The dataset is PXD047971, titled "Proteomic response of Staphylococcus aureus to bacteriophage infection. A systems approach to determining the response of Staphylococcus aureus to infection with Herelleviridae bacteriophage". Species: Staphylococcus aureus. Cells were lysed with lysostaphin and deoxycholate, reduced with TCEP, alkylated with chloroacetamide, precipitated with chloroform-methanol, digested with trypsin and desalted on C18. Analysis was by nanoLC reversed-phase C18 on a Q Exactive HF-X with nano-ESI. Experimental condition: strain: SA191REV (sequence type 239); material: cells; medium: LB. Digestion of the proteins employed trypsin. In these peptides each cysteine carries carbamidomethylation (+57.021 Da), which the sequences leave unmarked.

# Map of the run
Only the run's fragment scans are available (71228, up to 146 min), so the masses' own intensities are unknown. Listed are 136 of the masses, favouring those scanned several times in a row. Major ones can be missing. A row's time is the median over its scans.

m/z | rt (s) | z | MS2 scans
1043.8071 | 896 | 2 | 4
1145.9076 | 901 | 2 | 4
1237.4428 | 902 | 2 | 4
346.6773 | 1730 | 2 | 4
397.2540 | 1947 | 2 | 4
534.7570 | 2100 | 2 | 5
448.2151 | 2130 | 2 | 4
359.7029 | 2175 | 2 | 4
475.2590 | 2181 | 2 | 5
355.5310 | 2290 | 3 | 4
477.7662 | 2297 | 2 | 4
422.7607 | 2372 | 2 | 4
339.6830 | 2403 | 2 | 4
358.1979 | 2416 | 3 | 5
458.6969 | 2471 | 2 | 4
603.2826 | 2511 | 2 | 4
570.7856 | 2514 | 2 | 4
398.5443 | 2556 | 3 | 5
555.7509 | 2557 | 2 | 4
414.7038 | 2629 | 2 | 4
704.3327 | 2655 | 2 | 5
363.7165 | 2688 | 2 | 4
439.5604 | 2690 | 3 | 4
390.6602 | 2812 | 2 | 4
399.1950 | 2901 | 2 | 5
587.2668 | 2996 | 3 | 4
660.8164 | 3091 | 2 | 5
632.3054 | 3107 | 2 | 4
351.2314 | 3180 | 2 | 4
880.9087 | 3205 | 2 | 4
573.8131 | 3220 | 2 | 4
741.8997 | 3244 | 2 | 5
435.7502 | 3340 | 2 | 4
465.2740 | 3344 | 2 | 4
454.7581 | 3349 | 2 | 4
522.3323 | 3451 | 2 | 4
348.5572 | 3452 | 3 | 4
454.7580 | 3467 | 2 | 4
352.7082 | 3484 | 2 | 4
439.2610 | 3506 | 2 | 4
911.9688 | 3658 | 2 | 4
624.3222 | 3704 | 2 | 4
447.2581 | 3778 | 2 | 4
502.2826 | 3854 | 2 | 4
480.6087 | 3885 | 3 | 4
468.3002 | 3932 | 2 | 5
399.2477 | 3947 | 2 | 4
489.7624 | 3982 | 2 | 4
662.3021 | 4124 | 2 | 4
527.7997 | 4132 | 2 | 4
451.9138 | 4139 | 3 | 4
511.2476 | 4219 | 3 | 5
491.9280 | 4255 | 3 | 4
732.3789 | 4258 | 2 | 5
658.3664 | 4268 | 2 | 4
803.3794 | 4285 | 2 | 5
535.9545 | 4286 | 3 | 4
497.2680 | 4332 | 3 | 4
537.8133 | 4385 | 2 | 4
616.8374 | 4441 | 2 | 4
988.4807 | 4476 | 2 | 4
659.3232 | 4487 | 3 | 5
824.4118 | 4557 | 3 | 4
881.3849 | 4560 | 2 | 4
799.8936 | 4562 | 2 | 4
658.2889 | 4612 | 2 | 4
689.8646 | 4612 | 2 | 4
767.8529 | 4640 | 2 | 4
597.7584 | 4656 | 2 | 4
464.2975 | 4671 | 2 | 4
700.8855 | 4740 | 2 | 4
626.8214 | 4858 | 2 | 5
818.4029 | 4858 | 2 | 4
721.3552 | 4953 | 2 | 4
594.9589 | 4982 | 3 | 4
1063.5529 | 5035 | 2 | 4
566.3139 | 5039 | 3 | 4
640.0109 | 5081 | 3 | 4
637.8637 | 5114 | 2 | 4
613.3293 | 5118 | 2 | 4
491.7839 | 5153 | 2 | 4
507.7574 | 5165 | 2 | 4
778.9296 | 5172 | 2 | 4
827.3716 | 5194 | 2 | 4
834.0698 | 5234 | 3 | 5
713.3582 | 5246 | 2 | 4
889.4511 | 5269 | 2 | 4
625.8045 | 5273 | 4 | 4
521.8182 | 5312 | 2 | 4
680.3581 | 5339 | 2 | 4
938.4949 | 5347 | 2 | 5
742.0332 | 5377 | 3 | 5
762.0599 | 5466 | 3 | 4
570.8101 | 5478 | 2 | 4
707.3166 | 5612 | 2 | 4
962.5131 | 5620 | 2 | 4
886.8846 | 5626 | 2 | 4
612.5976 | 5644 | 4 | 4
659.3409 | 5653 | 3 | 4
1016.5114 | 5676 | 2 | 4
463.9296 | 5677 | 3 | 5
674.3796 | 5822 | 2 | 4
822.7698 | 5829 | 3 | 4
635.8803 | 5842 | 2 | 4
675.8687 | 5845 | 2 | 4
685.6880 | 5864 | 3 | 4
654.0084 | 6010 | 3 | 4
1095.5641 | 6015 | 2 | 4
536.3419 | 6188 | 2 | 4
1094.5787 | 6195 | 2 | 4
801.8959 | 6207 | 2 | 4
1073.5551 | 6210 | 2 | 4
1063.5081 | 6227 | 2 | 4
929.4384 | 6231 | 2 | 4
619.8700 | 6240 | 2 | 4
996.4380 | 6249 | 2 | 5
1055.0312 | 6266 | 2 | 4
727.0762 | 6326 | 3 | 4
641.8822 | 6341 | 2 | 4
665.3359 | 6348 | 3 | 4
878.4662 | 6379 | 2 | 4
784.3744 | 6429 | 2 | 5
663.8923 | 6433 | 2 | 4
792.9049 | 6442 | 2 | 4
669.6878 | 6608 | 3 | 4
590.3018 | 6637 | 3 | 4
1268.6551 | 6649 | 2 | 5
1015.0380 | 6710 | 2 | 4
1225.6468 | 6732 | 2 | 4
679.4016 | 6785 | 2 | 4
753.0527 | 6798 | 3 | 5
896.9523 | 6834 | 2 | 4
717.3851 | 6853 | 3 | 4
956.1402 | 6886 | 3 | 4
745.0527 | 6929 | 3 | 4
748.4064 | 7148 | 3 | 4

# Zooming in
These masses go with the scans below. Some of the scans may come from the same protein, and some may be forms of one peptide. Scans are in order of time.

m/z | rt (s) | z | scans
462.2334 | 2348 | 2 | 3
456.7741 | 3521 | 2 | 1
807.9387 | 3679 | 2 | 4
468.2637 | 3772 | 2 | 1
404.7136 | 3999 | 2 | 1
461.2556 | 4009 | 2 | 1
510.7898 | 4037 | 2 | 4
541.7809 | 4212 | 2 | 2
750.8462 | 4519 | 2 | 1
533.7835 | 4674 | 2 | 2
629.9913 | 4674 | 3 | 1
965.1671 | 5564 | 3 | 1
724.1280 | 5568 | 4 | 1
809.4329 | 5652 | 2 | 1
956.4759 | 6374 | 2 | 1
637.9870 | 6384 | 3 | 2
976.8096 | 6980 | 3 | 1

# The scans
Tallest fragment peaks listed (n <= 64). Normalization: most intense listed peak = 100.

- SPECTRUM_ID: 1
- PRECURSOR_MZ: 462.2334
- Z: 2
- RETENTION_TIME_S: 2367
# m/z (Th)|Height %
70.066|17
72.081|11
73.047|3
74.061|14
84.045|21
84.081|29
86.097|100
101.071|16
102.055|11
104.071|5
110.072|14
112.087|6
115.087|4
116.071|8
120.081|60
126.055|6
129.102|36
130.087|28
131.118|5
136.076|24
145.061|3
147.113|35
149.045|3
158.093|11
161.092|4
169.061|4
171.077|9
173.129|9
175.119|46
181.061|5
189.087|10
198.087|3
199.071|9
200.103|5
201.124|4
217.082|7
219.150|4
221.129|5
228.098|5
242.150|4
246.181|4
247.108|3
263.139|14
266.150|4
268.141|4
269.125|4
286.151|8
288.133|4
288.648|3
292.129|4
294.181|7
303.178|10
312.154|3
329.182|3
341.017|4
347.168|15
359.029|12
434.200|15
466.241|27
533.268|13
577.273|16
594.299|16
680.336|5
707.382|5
Top candidate: ESLQYQR - 99%
Ion assignments: 84.05: imm(E-H2O) | 86.10: imm(L/I) | 101.07: imm(Q) | 102.06: a1 | 112.09: imm(R-NH3) | 136.08: imm(Y) | 158.09: y1-NH3 | 175.12: y1 | 189.09: a2 | 199.07: b2-H2O | 217.08: b2 | 286.15: y2-NH3 | 303.18: y2 | 312.15: b3-H2O | 329.18: internal-SLQ | 466.24: y3 | 577.27: y4-NH3 | 594.30: y4 | 707.38: y5

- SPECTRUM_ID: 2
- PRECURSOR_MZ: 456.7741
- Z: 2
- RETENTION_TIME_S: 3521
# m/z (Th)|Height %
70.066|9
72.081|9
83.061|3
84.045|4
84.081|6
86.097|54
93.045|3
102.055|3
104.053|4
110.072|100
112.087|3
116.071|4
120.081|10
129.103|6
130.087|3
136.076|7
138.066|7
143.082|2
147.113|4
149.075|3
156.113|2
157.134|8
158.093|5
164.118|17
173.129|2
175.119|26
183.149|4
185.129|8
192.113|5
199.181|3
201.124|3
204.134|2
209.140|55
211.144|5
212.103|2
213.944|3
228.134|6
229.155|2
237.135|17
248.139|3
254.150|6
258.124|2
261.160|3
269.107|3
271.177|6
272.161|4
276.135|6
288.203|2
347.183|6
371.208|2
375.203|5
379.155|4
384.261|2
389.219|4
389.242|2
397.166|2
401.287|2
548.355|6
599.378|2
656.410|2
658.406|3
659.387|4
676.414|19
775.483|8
Top candidate: HVQFLIR - 99%
Ion assignments: 72.08: imm(V) | 84.05: imm(Q-NH3) | 86.10: imm(L/I) | 110.07: imm(H) | 112.09: imm(R-NH3) | 120.08: imm(F) | 158.09: y1-NH3 | 175.12: y1 | 209.14: a2 | 228.13: internal-VQ | 237.14: b2 | 248.14: internal-QF-CO | 261.16: internal-FL | 271.18: y2-NH3 | 276.14: internal-QF | 288.20: y2 | 347.18: b3-H2O | 375.20: internal-VQF | 384.26: y3-NH3 | 389.22: internal-QFL | 401.29: y3 | 548.36: y4 | 659.39: y5-NH3 | 676.41: y5 | 775.48: y6

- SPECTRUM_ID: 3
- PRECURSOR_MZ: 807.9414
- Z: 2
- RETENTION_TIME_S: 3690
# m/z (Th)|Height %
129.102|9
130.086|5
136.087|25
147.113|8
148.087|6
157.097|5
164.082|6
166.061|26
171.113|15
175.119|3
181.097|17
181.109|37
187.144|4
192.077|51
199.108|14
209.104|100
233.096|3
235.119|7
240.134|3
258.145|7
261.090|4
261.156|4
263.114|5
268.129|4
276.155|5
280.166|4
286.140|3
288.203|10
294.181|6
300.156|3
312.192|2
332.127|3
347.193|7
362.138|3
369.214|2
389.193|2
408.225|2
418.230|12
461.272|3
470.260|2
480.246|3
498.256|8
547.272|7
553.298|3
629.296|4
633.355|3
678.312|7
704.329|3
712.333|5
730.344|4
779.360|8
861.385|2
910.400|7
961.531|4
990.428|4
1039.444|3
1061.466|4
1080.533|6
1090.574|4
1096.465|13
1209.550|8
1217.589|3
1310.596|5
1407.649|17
Top candidate: VGAPTVEGATVTATVNK - 90%
Ion assignments: 129.10: a2 | 130.09: y1-NH3 | 147.11: y1 | 157.10: b2 | 261.16: y2 | 408.23: b5-H2O | 461.27: y4 | 633.36: y6 | 961.53: y10 | 1090.57: y11

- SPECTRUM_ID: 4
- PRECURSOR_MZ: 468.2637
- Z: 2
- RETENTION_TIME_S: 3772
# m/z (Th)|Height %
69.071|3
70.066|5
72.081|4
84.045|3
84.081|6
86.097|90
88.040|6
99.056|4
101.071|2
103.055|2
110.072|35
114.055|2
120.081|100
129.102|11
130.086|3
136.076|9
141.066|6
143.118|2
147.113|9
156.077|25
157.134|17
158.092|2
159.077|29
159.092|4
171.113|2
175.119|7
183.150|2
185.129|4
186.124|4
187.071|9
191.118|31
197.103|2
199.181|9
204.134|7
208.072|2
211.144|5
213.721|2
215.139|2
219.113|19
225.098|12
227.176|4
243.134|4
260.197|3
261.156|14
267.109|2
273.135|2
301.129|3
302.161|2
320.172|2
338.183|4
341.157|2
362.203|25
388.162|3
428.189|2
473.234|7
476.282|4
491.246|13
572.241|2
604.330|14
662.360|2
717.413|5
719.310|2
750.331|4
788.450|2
Top candidate: FAIIETGGK - 99%
Ion assignments: 84.05: imm(E-H2O) | 84.08: imm(K-NH3) | 86.10: imm(L/I) | 120.08: imm(F) | 129.10: y1-H2O | 130.09: y1-NH3 | 141.07: internal-TG-H2O | 147.11: y1 | 157.13: internal-AI-CO | 159.08: internal-TG | 185.13: internal-AI | 186.12: y2-H2O | 191.12: a2 | 199.18: internal-II-CO | 204.13: y2 | 215.14: internal-IE-CO | 219.11: b2 | 227.18: internal-II | 243.13: internal-IE | 261.16: y3 | 362.20: y4 | 473.23: y5-H2O | 491.25: y5 | 604.33: y6 | 717.41: y7 | 788.45: y8

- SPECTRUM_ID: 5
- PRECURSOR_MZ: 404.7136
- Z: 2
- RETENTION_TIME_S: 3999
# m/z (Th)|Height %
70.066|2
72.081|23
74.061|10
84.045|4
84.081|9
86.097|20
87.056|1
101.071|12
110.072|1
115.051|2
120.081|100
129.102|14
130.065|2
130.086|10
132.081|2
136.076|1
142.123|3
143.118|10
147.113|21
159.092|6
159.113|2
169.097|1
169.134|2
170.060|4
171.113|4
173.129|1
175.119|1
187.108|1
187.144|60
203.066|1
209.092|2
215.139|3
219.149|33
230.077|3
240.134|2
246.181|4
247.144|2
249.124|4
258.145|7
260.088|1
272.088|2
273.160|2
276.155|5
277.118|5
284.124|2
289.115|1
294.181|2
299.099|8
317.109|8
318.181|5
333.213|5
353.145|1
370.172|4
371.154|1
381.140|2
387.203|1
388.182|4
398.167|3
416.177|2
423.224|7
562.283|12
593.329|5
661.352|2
Top candidate: FVGGDSVK - 60%
Ion assignments: 72.08: imm(V) | 84.08: imm(K-NH3) | 87.06: internal-GG-CO | 115.05: internal-GG | 120.08: imm(F) | 129.10: y1-H2O | 130.09: y1-NH3 | 147.11: y1 | 159.11: internal-SV-CO | 169.10: internal-SV-H2O | 187.11: internal-SV | 203.07: internal-DS | 219.15: a2 | 230.08: internal-GGD | 246.18: y2 | 247.14: b2 | 260.09: internal-GDS | 317.11: internal-GGDS | 333.21: y3 | 562.28: y6 | 661.35: y7

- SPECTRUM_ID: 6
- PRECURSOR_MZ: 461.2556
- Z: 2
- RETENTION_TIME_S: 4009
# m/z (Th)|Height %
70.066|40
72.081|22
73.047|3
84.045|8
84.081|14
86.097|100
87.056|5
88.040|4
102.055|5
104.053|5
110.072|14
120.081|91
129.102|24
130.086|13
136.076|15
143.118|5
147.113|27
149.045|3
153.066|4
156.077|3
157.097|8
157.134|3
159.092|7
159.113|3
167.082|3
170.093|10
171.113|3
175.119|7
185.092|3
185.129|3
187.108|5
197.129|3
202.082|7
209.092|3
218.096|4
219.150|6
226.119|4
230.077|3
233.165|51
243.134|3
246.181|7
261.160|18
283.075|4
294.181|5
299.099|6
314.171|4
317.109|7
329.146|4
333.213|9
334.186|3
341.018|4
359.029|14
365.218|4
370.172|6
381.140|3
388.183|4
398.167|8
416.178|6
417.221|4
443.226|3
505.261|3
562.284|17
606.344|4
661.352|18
Top candidate: LFVGGDSVK - 99%
Ion assignments: 72.08: imm(V) | 84.08: imm(K-NH3) | 86.10: imm(L/I) | 88.04: imm(D) | 120.08: imm(F) | 129.10: y1-H2O | 130.09: y1-NH3 | 147.11: y1 | 157.10: internal-VG | 159.11: internal-SV-CO | 187.11: internal-SV | 230.08: internal-GGD | 233.17: a2 | 246.18: y2 | 261.16: b2 | 317.11: internal-GGDS | 329.15: internal-VGGD | 333.21: y3 | 505.26: y5 | 562.28: y6 | 661.35: y7

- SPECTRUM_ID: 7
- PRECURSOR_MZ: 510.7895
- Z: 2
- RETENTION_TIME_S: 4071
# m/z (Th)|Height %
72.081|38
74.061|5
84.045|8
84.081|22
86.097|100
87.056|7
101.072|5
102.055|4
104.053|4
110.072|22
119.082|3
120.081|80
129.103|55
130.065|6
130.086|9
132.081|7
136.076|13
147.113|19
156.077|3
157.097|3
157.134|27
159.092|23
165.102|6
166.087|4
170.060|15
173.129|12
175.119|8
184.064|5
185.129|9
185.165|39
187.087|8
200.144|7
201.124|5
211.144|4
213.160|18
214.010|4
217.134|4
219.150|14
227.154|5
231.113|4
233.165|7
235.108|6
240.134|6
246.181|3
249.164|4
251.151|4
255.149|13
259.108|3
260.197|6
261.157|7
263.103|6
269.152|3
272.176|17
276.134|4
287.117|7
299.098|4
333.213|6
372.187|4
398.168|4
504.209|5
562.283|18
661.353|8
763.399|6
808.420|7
Compared with scan 6, this peptide measures about 99.07 Da heavier. Recurring here: scan 6's y1, y2, y3, y6 and y7.
Top candidate: VLFVGGDSVK - 99%
Ion assignments: 72.08: imm(V) | 84.08: imm(K-NH3) | 86.10: imm(L/I) | 120.08: imm(F) | 129.10: y1-H2O | 130.09: y1-NH3 | 147.11: y1 | 157.10: internal-VG | 185.17: a2 | 213.16: b2 | 246.18: y2 | 333.21: y3 | 562.28: y6 | 661.35: y7 | 808.42: y8

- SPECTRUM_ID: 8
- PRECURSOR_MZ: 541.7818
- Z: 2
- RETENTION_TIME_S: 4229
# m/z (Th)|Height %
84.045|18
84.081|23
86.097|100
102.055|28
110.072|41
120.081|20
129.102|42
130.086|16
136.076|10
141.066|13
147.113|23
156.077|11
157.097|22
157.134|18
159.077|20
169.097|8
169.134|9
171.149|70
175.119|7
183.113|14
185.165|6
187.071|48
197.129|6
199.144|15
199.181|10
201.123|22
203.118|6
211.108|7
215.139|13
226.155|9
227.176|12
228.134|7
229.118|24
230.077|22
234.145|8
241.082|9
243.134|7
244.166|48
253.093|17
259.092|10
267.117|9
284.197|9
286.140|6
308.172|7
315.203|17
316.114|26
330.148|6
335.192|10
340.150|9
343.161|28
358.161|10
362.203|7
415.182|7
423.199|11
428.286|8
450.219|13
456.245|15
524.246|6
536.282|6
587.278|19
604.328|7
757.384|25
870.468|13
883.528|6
Compared with scan 4, this peptide measures about 147.04 Da heavier. The peaks in common include scan 4's y1, y4 and y6.
Top candidate: M[Oxidation]FAIIETGGK - 70%
Ion assignments: 84.05: imm(E-H2O) | 84.08: imm(K-NH3) | 86.10: imm(L/I) | 102.06: imm(E) | 120.08: imm(F) | 129.10: y1-H2O | 130.09: y1-NH3 | 147.11: y1 | 267.12: a2 | 362.20: y4 | 604.33: y6
Likely also present: VGEEVEIIGLHDTSK [z=3] - 157.10: b2 | 234.15: y2 | 286.14: b3 | 335.19: y3 | 415.18: b4 | 450.22: y4 | 587.28: y5 | 757.38: y7 | 870.47: y8

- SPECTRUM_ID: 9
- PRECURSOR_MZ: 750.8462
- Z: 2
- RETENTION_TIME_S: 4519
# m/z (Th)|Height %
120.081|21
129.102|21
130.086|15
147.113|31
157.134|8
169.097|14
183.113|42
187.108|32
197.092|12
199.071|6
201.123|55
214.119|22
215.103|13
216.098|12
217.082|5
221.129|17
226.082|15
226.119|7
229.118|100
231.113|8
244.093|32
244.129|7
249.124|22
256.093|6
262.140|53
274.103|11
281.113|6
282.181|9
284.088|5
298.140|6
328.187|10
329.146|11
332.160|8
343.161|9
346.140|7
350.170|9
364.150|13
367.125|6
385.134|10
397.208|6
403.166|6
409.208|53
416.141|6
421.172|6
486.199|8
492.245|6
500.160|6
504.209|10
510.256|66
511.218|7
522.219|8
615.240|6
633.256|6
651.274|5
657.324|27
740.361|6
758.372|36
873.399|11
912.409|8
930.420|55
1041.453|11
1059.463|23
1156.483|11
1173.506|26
Top candidate: LDVNEGDTFTFDK - 99%
Ion assignments: 120.08: imm(F) | 129.10: y1-H2O | 130.09: y1-NH3 | 147.11: y1 | 187.11: internal-DV-CO | 199.07: internal-DT-H2O | 201.12: a2 | 214.12: internal-VN | 215.10: internal-DV | 216.10: internal-NE-CO | 217.08: internal-DT | 221.13: internal-TF-CO | 226.08: internal-NE-H2O | 229.12: b2 | 231.11: internal-TF-H2O | 244.09: internal-NE | 244.13: y2-H2O | 249.12: internal-TF | 256.09: internal-GDT-H2O | 262.14: y2 | 274.10: internal-GDT | 328.19: b3 | 329.15: internal-DVN | 332.16: internal-TFT-H2O | 343.16: internal-VNE | 346.14: internal-DTF-H2O | 350.17: internal-TFT | 364.15: internal-DTF | 409.21: y3 | 416.14: internal-NEGD | 421.17: internal-GDTF | 492.25: y4-H2O | 510.26: y4 | 511.22: internal-FTFD | 657.32: y5 | 740.36: y6-H2O | 758.37: y6 | 873.40: y7 | 912.41: y8-H2O | 930.42: y8 | 1041.45: y9-H2O | 1059.46: y9 | 1156.48: y10-NH3 | 1173.51: y10

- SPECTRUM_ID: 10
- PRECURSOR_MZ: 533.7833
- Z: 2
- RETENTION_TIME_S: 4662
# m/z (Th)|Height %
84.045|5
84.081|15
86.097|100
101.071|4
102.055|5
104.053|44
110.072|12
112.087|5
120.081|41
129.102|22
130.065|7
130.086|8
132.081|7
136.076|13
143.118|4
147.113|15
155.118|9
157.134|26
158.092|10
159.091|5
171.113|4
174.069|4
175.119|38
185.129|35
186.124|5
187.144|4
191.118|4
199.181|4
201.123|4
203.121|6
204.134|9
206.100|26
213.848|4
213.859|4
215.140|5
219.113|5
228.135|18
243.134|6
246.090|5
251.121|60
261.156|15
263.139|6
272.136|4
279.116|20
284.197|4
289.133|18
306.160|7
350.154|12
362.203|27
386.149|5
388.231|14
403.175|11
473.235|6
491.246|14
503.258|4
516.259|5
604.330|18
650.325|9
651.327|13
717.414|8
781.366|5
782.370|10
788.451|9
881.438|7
Relative to scan 4, the neutral mass is about 131.04 Da heavier. Shared peaks include scan 4's y1, y2, y3, y4, y5, y6, y7 and y8. Moved by the same mass: that scan's b2 to 350.15 (b3 here).
Top candidate: MFAIIETGGK - 99%
Ion assignments: 84.05: imm(E-H2O) | 84.08: imm(K-NH3) | 86.10: imm(L/I) | 102.06: imm(E) | 104.05: imm(M) | 120.08: imm(F) | 129.10: y1-H2O | 130.09: y1-NH3 | 147.11: y1 | 186.12: y2-H2O | 191.12: internal-FA-CO | 204.13: y2 | 215.14: internal-IE-CO | 219.11: internal-FA | 243.13: internal-IE | 251.12: a2 | 261.16: y3 | 279.12: b2 | 350.15: b3 | 362.20: y4 | 473.24: y5-H2O | 491.25: y5 | 604.33: y6 | 717.41: y7 | 788.45: y8
Likely also present: LAVMFDVNR [z=2] - 175.12: y1 | 185.13: b2 | 284.20: b3 | 388.23: y3 | 503.26: y4 | 650.33: y5 | 781.37: y6

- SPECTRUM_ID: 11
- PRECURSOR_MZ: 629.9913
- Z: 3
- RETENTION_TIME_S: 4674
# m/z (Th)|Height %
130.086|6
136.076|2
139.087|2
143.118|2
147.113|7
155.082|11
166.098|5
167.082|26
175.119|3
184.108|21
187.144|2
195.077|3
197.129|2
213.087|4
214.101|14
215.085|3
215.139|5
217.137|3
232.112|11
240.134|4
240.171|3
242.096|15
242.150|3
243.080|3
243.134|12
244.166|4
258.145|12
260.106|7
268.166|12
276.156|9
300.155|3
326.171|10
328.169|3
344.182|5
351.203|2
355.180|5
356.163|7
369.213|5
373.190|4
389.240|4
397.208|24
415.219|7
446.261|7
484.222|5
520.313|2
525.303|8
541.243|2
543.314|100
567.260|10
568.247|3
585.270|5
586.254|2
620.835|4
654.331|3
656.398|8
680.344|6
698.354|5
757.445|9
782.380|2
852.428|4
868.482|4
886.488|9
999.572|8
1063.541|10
Top candidate: AGLIGFEHPVTGEYIER - 30%; PGLMADKWQNNPFGKGK - 10%
Ion assignments (first sequence): 136.08: imm(Y) | 175.12: y1 | 242.15: b3 | 355.18: y5++ | 1063.54: y9

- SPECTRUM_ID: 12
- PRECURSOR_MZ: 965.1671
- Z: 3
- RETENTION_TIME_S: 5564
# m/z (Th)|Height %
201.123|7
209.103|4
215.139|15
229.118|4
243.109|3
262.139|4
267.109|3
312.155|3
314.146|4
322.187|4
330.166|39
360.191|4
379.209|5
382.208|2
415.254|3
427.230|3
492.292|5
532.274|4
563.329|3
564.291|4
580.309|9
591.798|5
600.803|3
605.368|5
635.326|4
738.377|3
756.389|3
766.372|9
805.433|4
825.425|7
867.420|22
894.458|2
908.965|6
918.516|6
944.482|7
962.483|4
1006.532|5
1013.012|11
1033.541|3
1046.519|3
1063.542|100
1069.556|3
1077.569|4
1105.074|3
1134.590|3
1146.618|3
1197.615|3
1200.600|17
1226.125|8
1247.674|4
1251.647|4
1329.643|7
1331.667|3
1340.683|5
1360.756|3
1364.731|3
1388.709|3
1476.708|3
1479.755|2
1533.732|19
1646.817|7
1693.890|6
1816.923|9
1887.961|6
Top candidate: TLDIGGQALHAGLIGFEHPVTGEYIER - 99%
Ion assignments: 201.12: internal-VT | 209.10: internal-HA | 215.14: b2 | 229.12: internal-LD | 243.11: internal-GGQ | 267.11: internal-EH | 312.16: b3-H2O | 314.15: internal-GGQA | 322.19: internal-ALH | 330.17: b3 | 379.21: internal-LHAG | 532.27: y9++ | 580.31: y4 | 591.80: y10-H2O++ | 600.80: y10++ | 738.38: b8-H2O | 756.39: b8 | 766.37: y6 | 867.42: y7 | 908.97: y16++ | 944.48: y17++ | 1006.53: b10 | 1013.01: y18++ | 1046.52: y9-NH3 | 1063.54: y9 | 1069.56: y19++ | 1077.57: b11 | 1105.07: y20++ | 1134.59: b12 | 1197.62: y22++ | 1200.60: y10 | 1226.13: y23++ | 1247.67: b13 | 1329.64: y11 | 1331.67: y25-NH3++ | 1360.76: b14 | 1476.71: y12 | 1533.73: y13 | 1646.82: y14 | 1693.89: b17 | 1816.92: y16 | 1887.96: y17

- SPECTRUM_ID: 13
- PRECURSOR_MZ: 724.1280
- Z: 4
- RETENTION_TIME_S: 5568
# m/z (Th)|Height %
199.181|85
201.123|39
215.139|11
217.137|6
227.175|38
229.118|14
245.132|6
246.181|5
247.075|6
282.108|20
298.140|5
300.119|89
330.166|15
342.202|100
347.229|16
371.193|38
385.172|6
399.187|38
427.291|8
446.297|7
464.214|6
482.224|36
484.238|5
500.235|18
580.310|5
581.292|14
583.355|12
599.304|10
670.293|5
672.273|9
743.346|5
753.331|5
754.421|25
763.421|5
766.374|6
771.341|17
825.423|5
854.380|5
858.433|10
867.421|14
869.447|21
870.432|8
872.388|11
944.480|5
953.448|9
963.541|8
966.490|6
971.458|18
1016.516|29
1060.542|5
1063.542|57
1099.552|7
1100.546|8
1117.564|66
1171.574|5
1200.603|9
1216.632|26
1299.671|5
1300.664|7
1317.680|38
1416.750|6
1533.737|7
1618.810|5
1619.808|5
Same neutral mass as scan 12, in a different charge state and at about the same time. Shared peaks include that scan's b3, y4, y6, y7, y9, y10, y13 and y17++.
Top candidate: TLDIGGQALHAGLIGFEHPVTGEYIER - 90%
Ion assignments: 215.14: b2 | 330.17: b3 | 580.31: y4 | 766.37: y6 | 867.42: y7 | 944.48: y17++ | 966.49: y8 | 1060.54: b11-NH3 | 1063.54: y9 | 1117.56: b12-NH3 | 1200.60: y10 | 1533.74: y13
Likely also present: IIDIPSDVTVTFDGNHVTVK [z=3] - 227.18: b2 | 246.18: y2 | 342.20: b3 | 347.23: y3 | 446.30: y4 | 583.36: y5 | 754.42: y7 | 869.45: y8 | 1016.52: y9 | 1216.63: y11 | 1317.68: y12 | 1416.75: y13 | 1618.81: y15

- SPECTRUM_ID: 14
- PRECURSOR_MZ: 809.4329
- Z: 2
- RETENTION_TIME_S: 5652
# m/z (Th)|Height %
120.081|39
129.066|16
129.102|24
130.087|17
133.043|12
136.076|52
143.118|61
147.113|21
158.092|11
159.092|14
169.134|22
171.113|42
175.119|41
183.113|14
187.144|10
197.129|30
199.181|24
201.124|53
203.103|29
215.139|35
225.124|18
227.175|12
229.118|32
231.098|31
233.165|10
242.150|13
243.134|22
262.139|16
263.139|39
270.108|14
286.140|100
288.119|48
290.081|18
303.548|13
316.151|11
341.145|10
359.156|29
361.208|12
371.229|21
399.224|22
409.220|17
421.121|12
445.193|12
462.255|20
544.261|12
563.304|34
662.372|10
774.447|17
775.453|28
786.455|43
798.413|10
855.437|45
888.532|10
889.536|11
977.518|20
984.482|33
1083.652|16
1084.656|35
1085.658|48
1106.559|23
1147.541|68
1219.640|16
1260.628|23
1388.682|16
Top candidate: GIDIIESDLVTTVDK - 99%
Ion assignments: 129.10: y1-H2O | 130.09: y1-NH3 | 143.12: a2 | 147.11: y1 | 171.11: b2 | 262.14: y2 | 286.14: b3 | 316.15: internal-SDL | 361.21: y3 | 371.23: a4 | 399.22: b4 | 445.19: internal-IESD | 462.26: y4 | 563.30: y5 | 662.37: y6 | 775.45: y7 | 977.52: y9 | 1106.56: y10 | 1219.64: y11
Likely also present: TEGAIYEGFLEYAR [z=2] - 175.12: y1 | 231.10: b2 | 288.12: b3 | 359.16: b4 | 409.22: y3 | 798.41: y6 | 855.44: y7 | 984.48: y8 | 1147.54: y9 | 1260.63: y10 | 1388.68: y12

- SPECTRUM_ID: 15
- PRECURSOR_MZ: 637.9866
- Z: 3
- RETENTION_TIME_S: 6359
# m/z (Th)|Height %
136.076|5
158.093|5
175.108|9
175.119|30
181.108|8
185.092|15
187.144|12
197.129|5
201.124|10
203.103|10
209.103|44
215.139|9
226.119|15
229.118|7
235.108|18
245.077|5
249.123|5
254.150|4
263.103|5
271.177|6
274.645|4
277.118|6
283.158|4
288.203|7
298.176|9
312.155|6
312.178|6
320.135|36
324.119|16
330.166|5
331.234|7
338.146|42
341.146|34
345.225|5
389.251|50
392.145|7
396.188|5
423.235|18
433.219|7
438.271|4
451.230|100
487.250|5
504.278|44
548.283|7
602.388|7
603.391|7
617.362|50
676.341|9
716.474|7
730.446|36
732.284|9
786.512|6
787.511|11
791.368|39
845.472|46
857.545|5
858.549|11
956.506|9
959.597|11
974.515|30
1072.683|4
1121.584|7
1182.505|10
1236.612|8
Top candidate: HAELPQDFEDLLDTIR - 99%
Ion assignments: 158.09: y1-NH3 | 175.12: y1 | 181.11: a2 | 187.14: internal-TI-CO | 197.13: internal-TI-H2O | 201.12: internal-DL-CO | 209.10: b2 | 215.14: internal-TI | 226.12: b4++ | 229.12: internal-DL | 235.11: internal-DF-CO | 245.08: internal-ED | 249.12: internal-FE-CO | 263.10: internal-DF | 271.18: y2-NH3 | 274.65: b5++ | 277.12: internal-FE | 288.20: y2 | 312.16: internal-LDT-H2O | 320.14: b3-H2O | 330.17: internal-LDT | 338.15: b3 | 341.15: internal-PQD | 389.25: y3 | 392.15: internal-DFE | 396.19: b7++ | 423.24: a4 | 433.22: b4-H2O | 451.23: b4 | 487.25: y4-NH3 | 504.28: y4 | 548.28: b5 | 617.36: y5 | 676.34: b6 | 730.45: y6 | 732.28: internal-PQDFED | 791.37: b7 | 845.47: y7 | 956.51: y8-H2O | 974.52: y8 | 1121.58: y9 | 1182.51: b10 | 1236.61: y10
Likely also present: TTLTAAIATVLAK [z=2] - 203.10: b2 | 331.23: y3 | 602.39: y6 | 786.51: y8 | 857.55: y9

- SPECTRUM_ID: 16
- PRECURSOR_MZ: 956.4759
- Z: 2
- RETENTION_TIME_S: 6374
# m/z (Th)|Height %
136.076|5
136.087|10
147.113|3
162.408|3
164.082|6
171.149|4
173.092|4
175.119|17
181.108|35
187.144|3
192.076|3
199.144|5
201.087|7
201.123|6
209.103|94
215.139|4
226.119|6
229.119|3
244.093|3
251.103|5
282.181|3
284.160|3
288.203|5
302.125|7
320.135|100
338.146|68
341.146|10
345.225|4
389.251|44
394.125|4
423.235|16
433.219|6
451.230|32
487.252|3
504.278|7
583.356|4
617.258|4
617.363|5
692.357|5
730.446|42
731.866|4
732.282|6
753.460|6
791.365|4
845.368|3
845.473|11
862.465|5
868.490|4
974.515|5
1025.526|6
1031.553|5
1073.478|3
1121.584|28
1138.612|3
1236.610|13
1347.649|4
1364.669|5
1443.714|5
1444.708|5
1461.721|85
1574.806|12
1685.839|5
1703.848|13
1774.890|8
Same neutral mass as scan 15, at another charge and at about the same time. The peaks in common include scan 15's y3, y4, y5, y6, y7, y8, y9 and y10.
Top candidate: HAELPQDFEDLLDTIR - 99%
Ion assignments: 173.09: internal-AE-CO | 175.12: y1 | 181.11: a2 | 187.14: internal-TI-CO | 201.09: internal-AE | 201.12: internal-DL-CO | 209.10: b2 | 215.14: internal-TI | 226.12: internal-PQ | 229.12: internal-DL | 244.09: internal-QD | 288.20: y2 | 320.14: b3-H2O | 338.15: b3 | 341.15: internal-PQD | 389.25: y3 | 423.24: a4 | 433.22: b4-H2O | 451.23: b4 | 487.25: y4-NH3 | 504.28: y4 | 617.26: internal-PQDFE | 617.36: y5 | 730.45: y6 | 732.28: internal-PQDFED | 791.37: b7 | 845.47: y7 | 974.52: y8 | 1121.58: y9 | 1236.61: y10 | 1347.65: y11-NH3 | 1364.67: y11 | 1443.71: y12-H2O | 1444.71: y12-NH3 | 1461.72: y12 | 1574.81: y13 | 1685.84: y14-H2O | 1703.85: y14 | 1774.89: y15

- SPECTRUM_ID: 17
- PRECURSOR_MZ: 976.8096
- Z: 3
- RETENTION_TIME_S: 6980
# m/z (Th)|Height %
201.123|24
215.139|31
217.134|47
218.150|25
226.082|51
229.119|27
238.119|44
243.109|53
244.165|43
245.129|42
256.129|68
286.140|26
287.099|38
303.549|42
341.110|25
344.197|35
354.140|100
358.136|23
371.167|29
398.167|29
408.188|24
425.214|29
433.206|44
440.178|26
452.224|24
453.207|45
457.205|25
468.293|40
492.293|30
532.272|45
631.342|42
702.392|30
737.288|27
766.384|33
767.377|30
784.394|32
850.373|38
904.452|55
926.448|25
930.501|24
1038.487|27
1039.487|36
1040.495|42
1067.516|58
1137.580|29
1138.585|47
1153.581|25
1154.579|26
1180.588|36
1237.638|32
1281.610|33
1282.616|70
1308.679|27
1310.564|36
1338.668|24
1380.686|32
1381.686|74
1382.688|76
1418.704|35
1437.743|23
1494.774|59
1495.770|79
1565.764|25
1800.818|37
Top candidate: QNQVISNPFVMETMQLYSDAYHIAK selected as M+1 - 90%
Ion assignments: 201.12: y2-NH3 | 218.15: y2 | 226.08: b2-NH3 | 243.11: b2 | 344.20: internal-PFV | 354.14: b3-NH3 | 371.17: b3 | 452.22: b4-H2O | 453.21: b4-NH3 | 468.29: y4 | 702.39: y6 | 766.38: b7-H2O | 784.39: b7 | 904.45: y8 | 1067.52: y9 | 1800.82: y15

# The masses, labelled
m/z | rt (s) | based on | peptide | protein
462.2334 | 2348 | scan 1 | ESLQYQR | glcT
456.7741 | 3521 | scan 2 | HVQFLIR | glcT
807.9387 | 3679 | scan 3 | VGAPTVEGATVTATVNK | rplU
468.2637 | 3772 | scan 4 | FAIIETGGK | rplU
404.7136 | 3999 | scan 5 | FVGGDSVK (uncertain) | rplU, if the peptide is right
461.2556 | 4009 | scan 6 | LFVGGDSVK | rplU
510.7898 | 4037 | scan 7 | VLFVGGDSVK | rplU
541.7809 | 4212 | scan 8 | M[Oxidation]FAIIETGGK (uncertain) | rplU, if the peptide is right
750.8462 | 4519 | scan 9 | LDVNEGDTFTFDK | rplU
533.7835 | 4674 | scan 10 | MFAIIETGGK | rplU
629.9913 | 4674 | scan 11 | AGLIGFEHPVTGEYIER (only a guess) | Pseudouridine synthase (A0A0H3JRZ9), if the peptide is right
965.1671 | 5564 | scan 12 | TLDIGGQALHAGLIGFEHPVTGEYIER | Pseudouridine synthase (A0A0H3JRZ9)
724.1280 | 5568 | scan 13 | TLDIGGQALHAGLIGFEHPVTGEYIER | Pseudouridine synthase (A0A0H3JRZ9)
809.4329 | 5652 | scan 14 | GIDIIESDLVTTVDK | glcT
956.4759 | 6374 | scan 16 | HAELPQDFEDLLDTIR | Pseudouridine synthase (A0A0H3JRZ9)
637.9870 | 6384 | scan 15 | HAELPQDFEDLLDTIR | Pseudouridine synthase (A0A0H3JRZ9)
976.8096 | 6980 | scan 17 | QNQVISNPFVMETMQLYSDAYHIAK selected as M+1 | glcT

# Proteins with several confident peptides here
- Scans 1, 2, 14 and 17: 4 peptides of Protein GlcT (glcT, Q99UC2). These scans cover residues 114-138, 186-207 and 211-217 of its 283 residues.
- Scans 3, 4, 6, 7, 9 and 10: 6 peptides of Large ribosomal subunit protein bL21 (rplU, Q93EP0). These scans cover residues 1-10 and 25-64 of its 102 residues. Scans 5 and 8 may belong here too.
- Scans 12, 13, 15 and 16: 2 peptides of Pseudouridine synthase (SAV1197, A0A0H3JRZ9). These scans cover residues 259-301 of its 305 residues. Scan 11 may belong here too.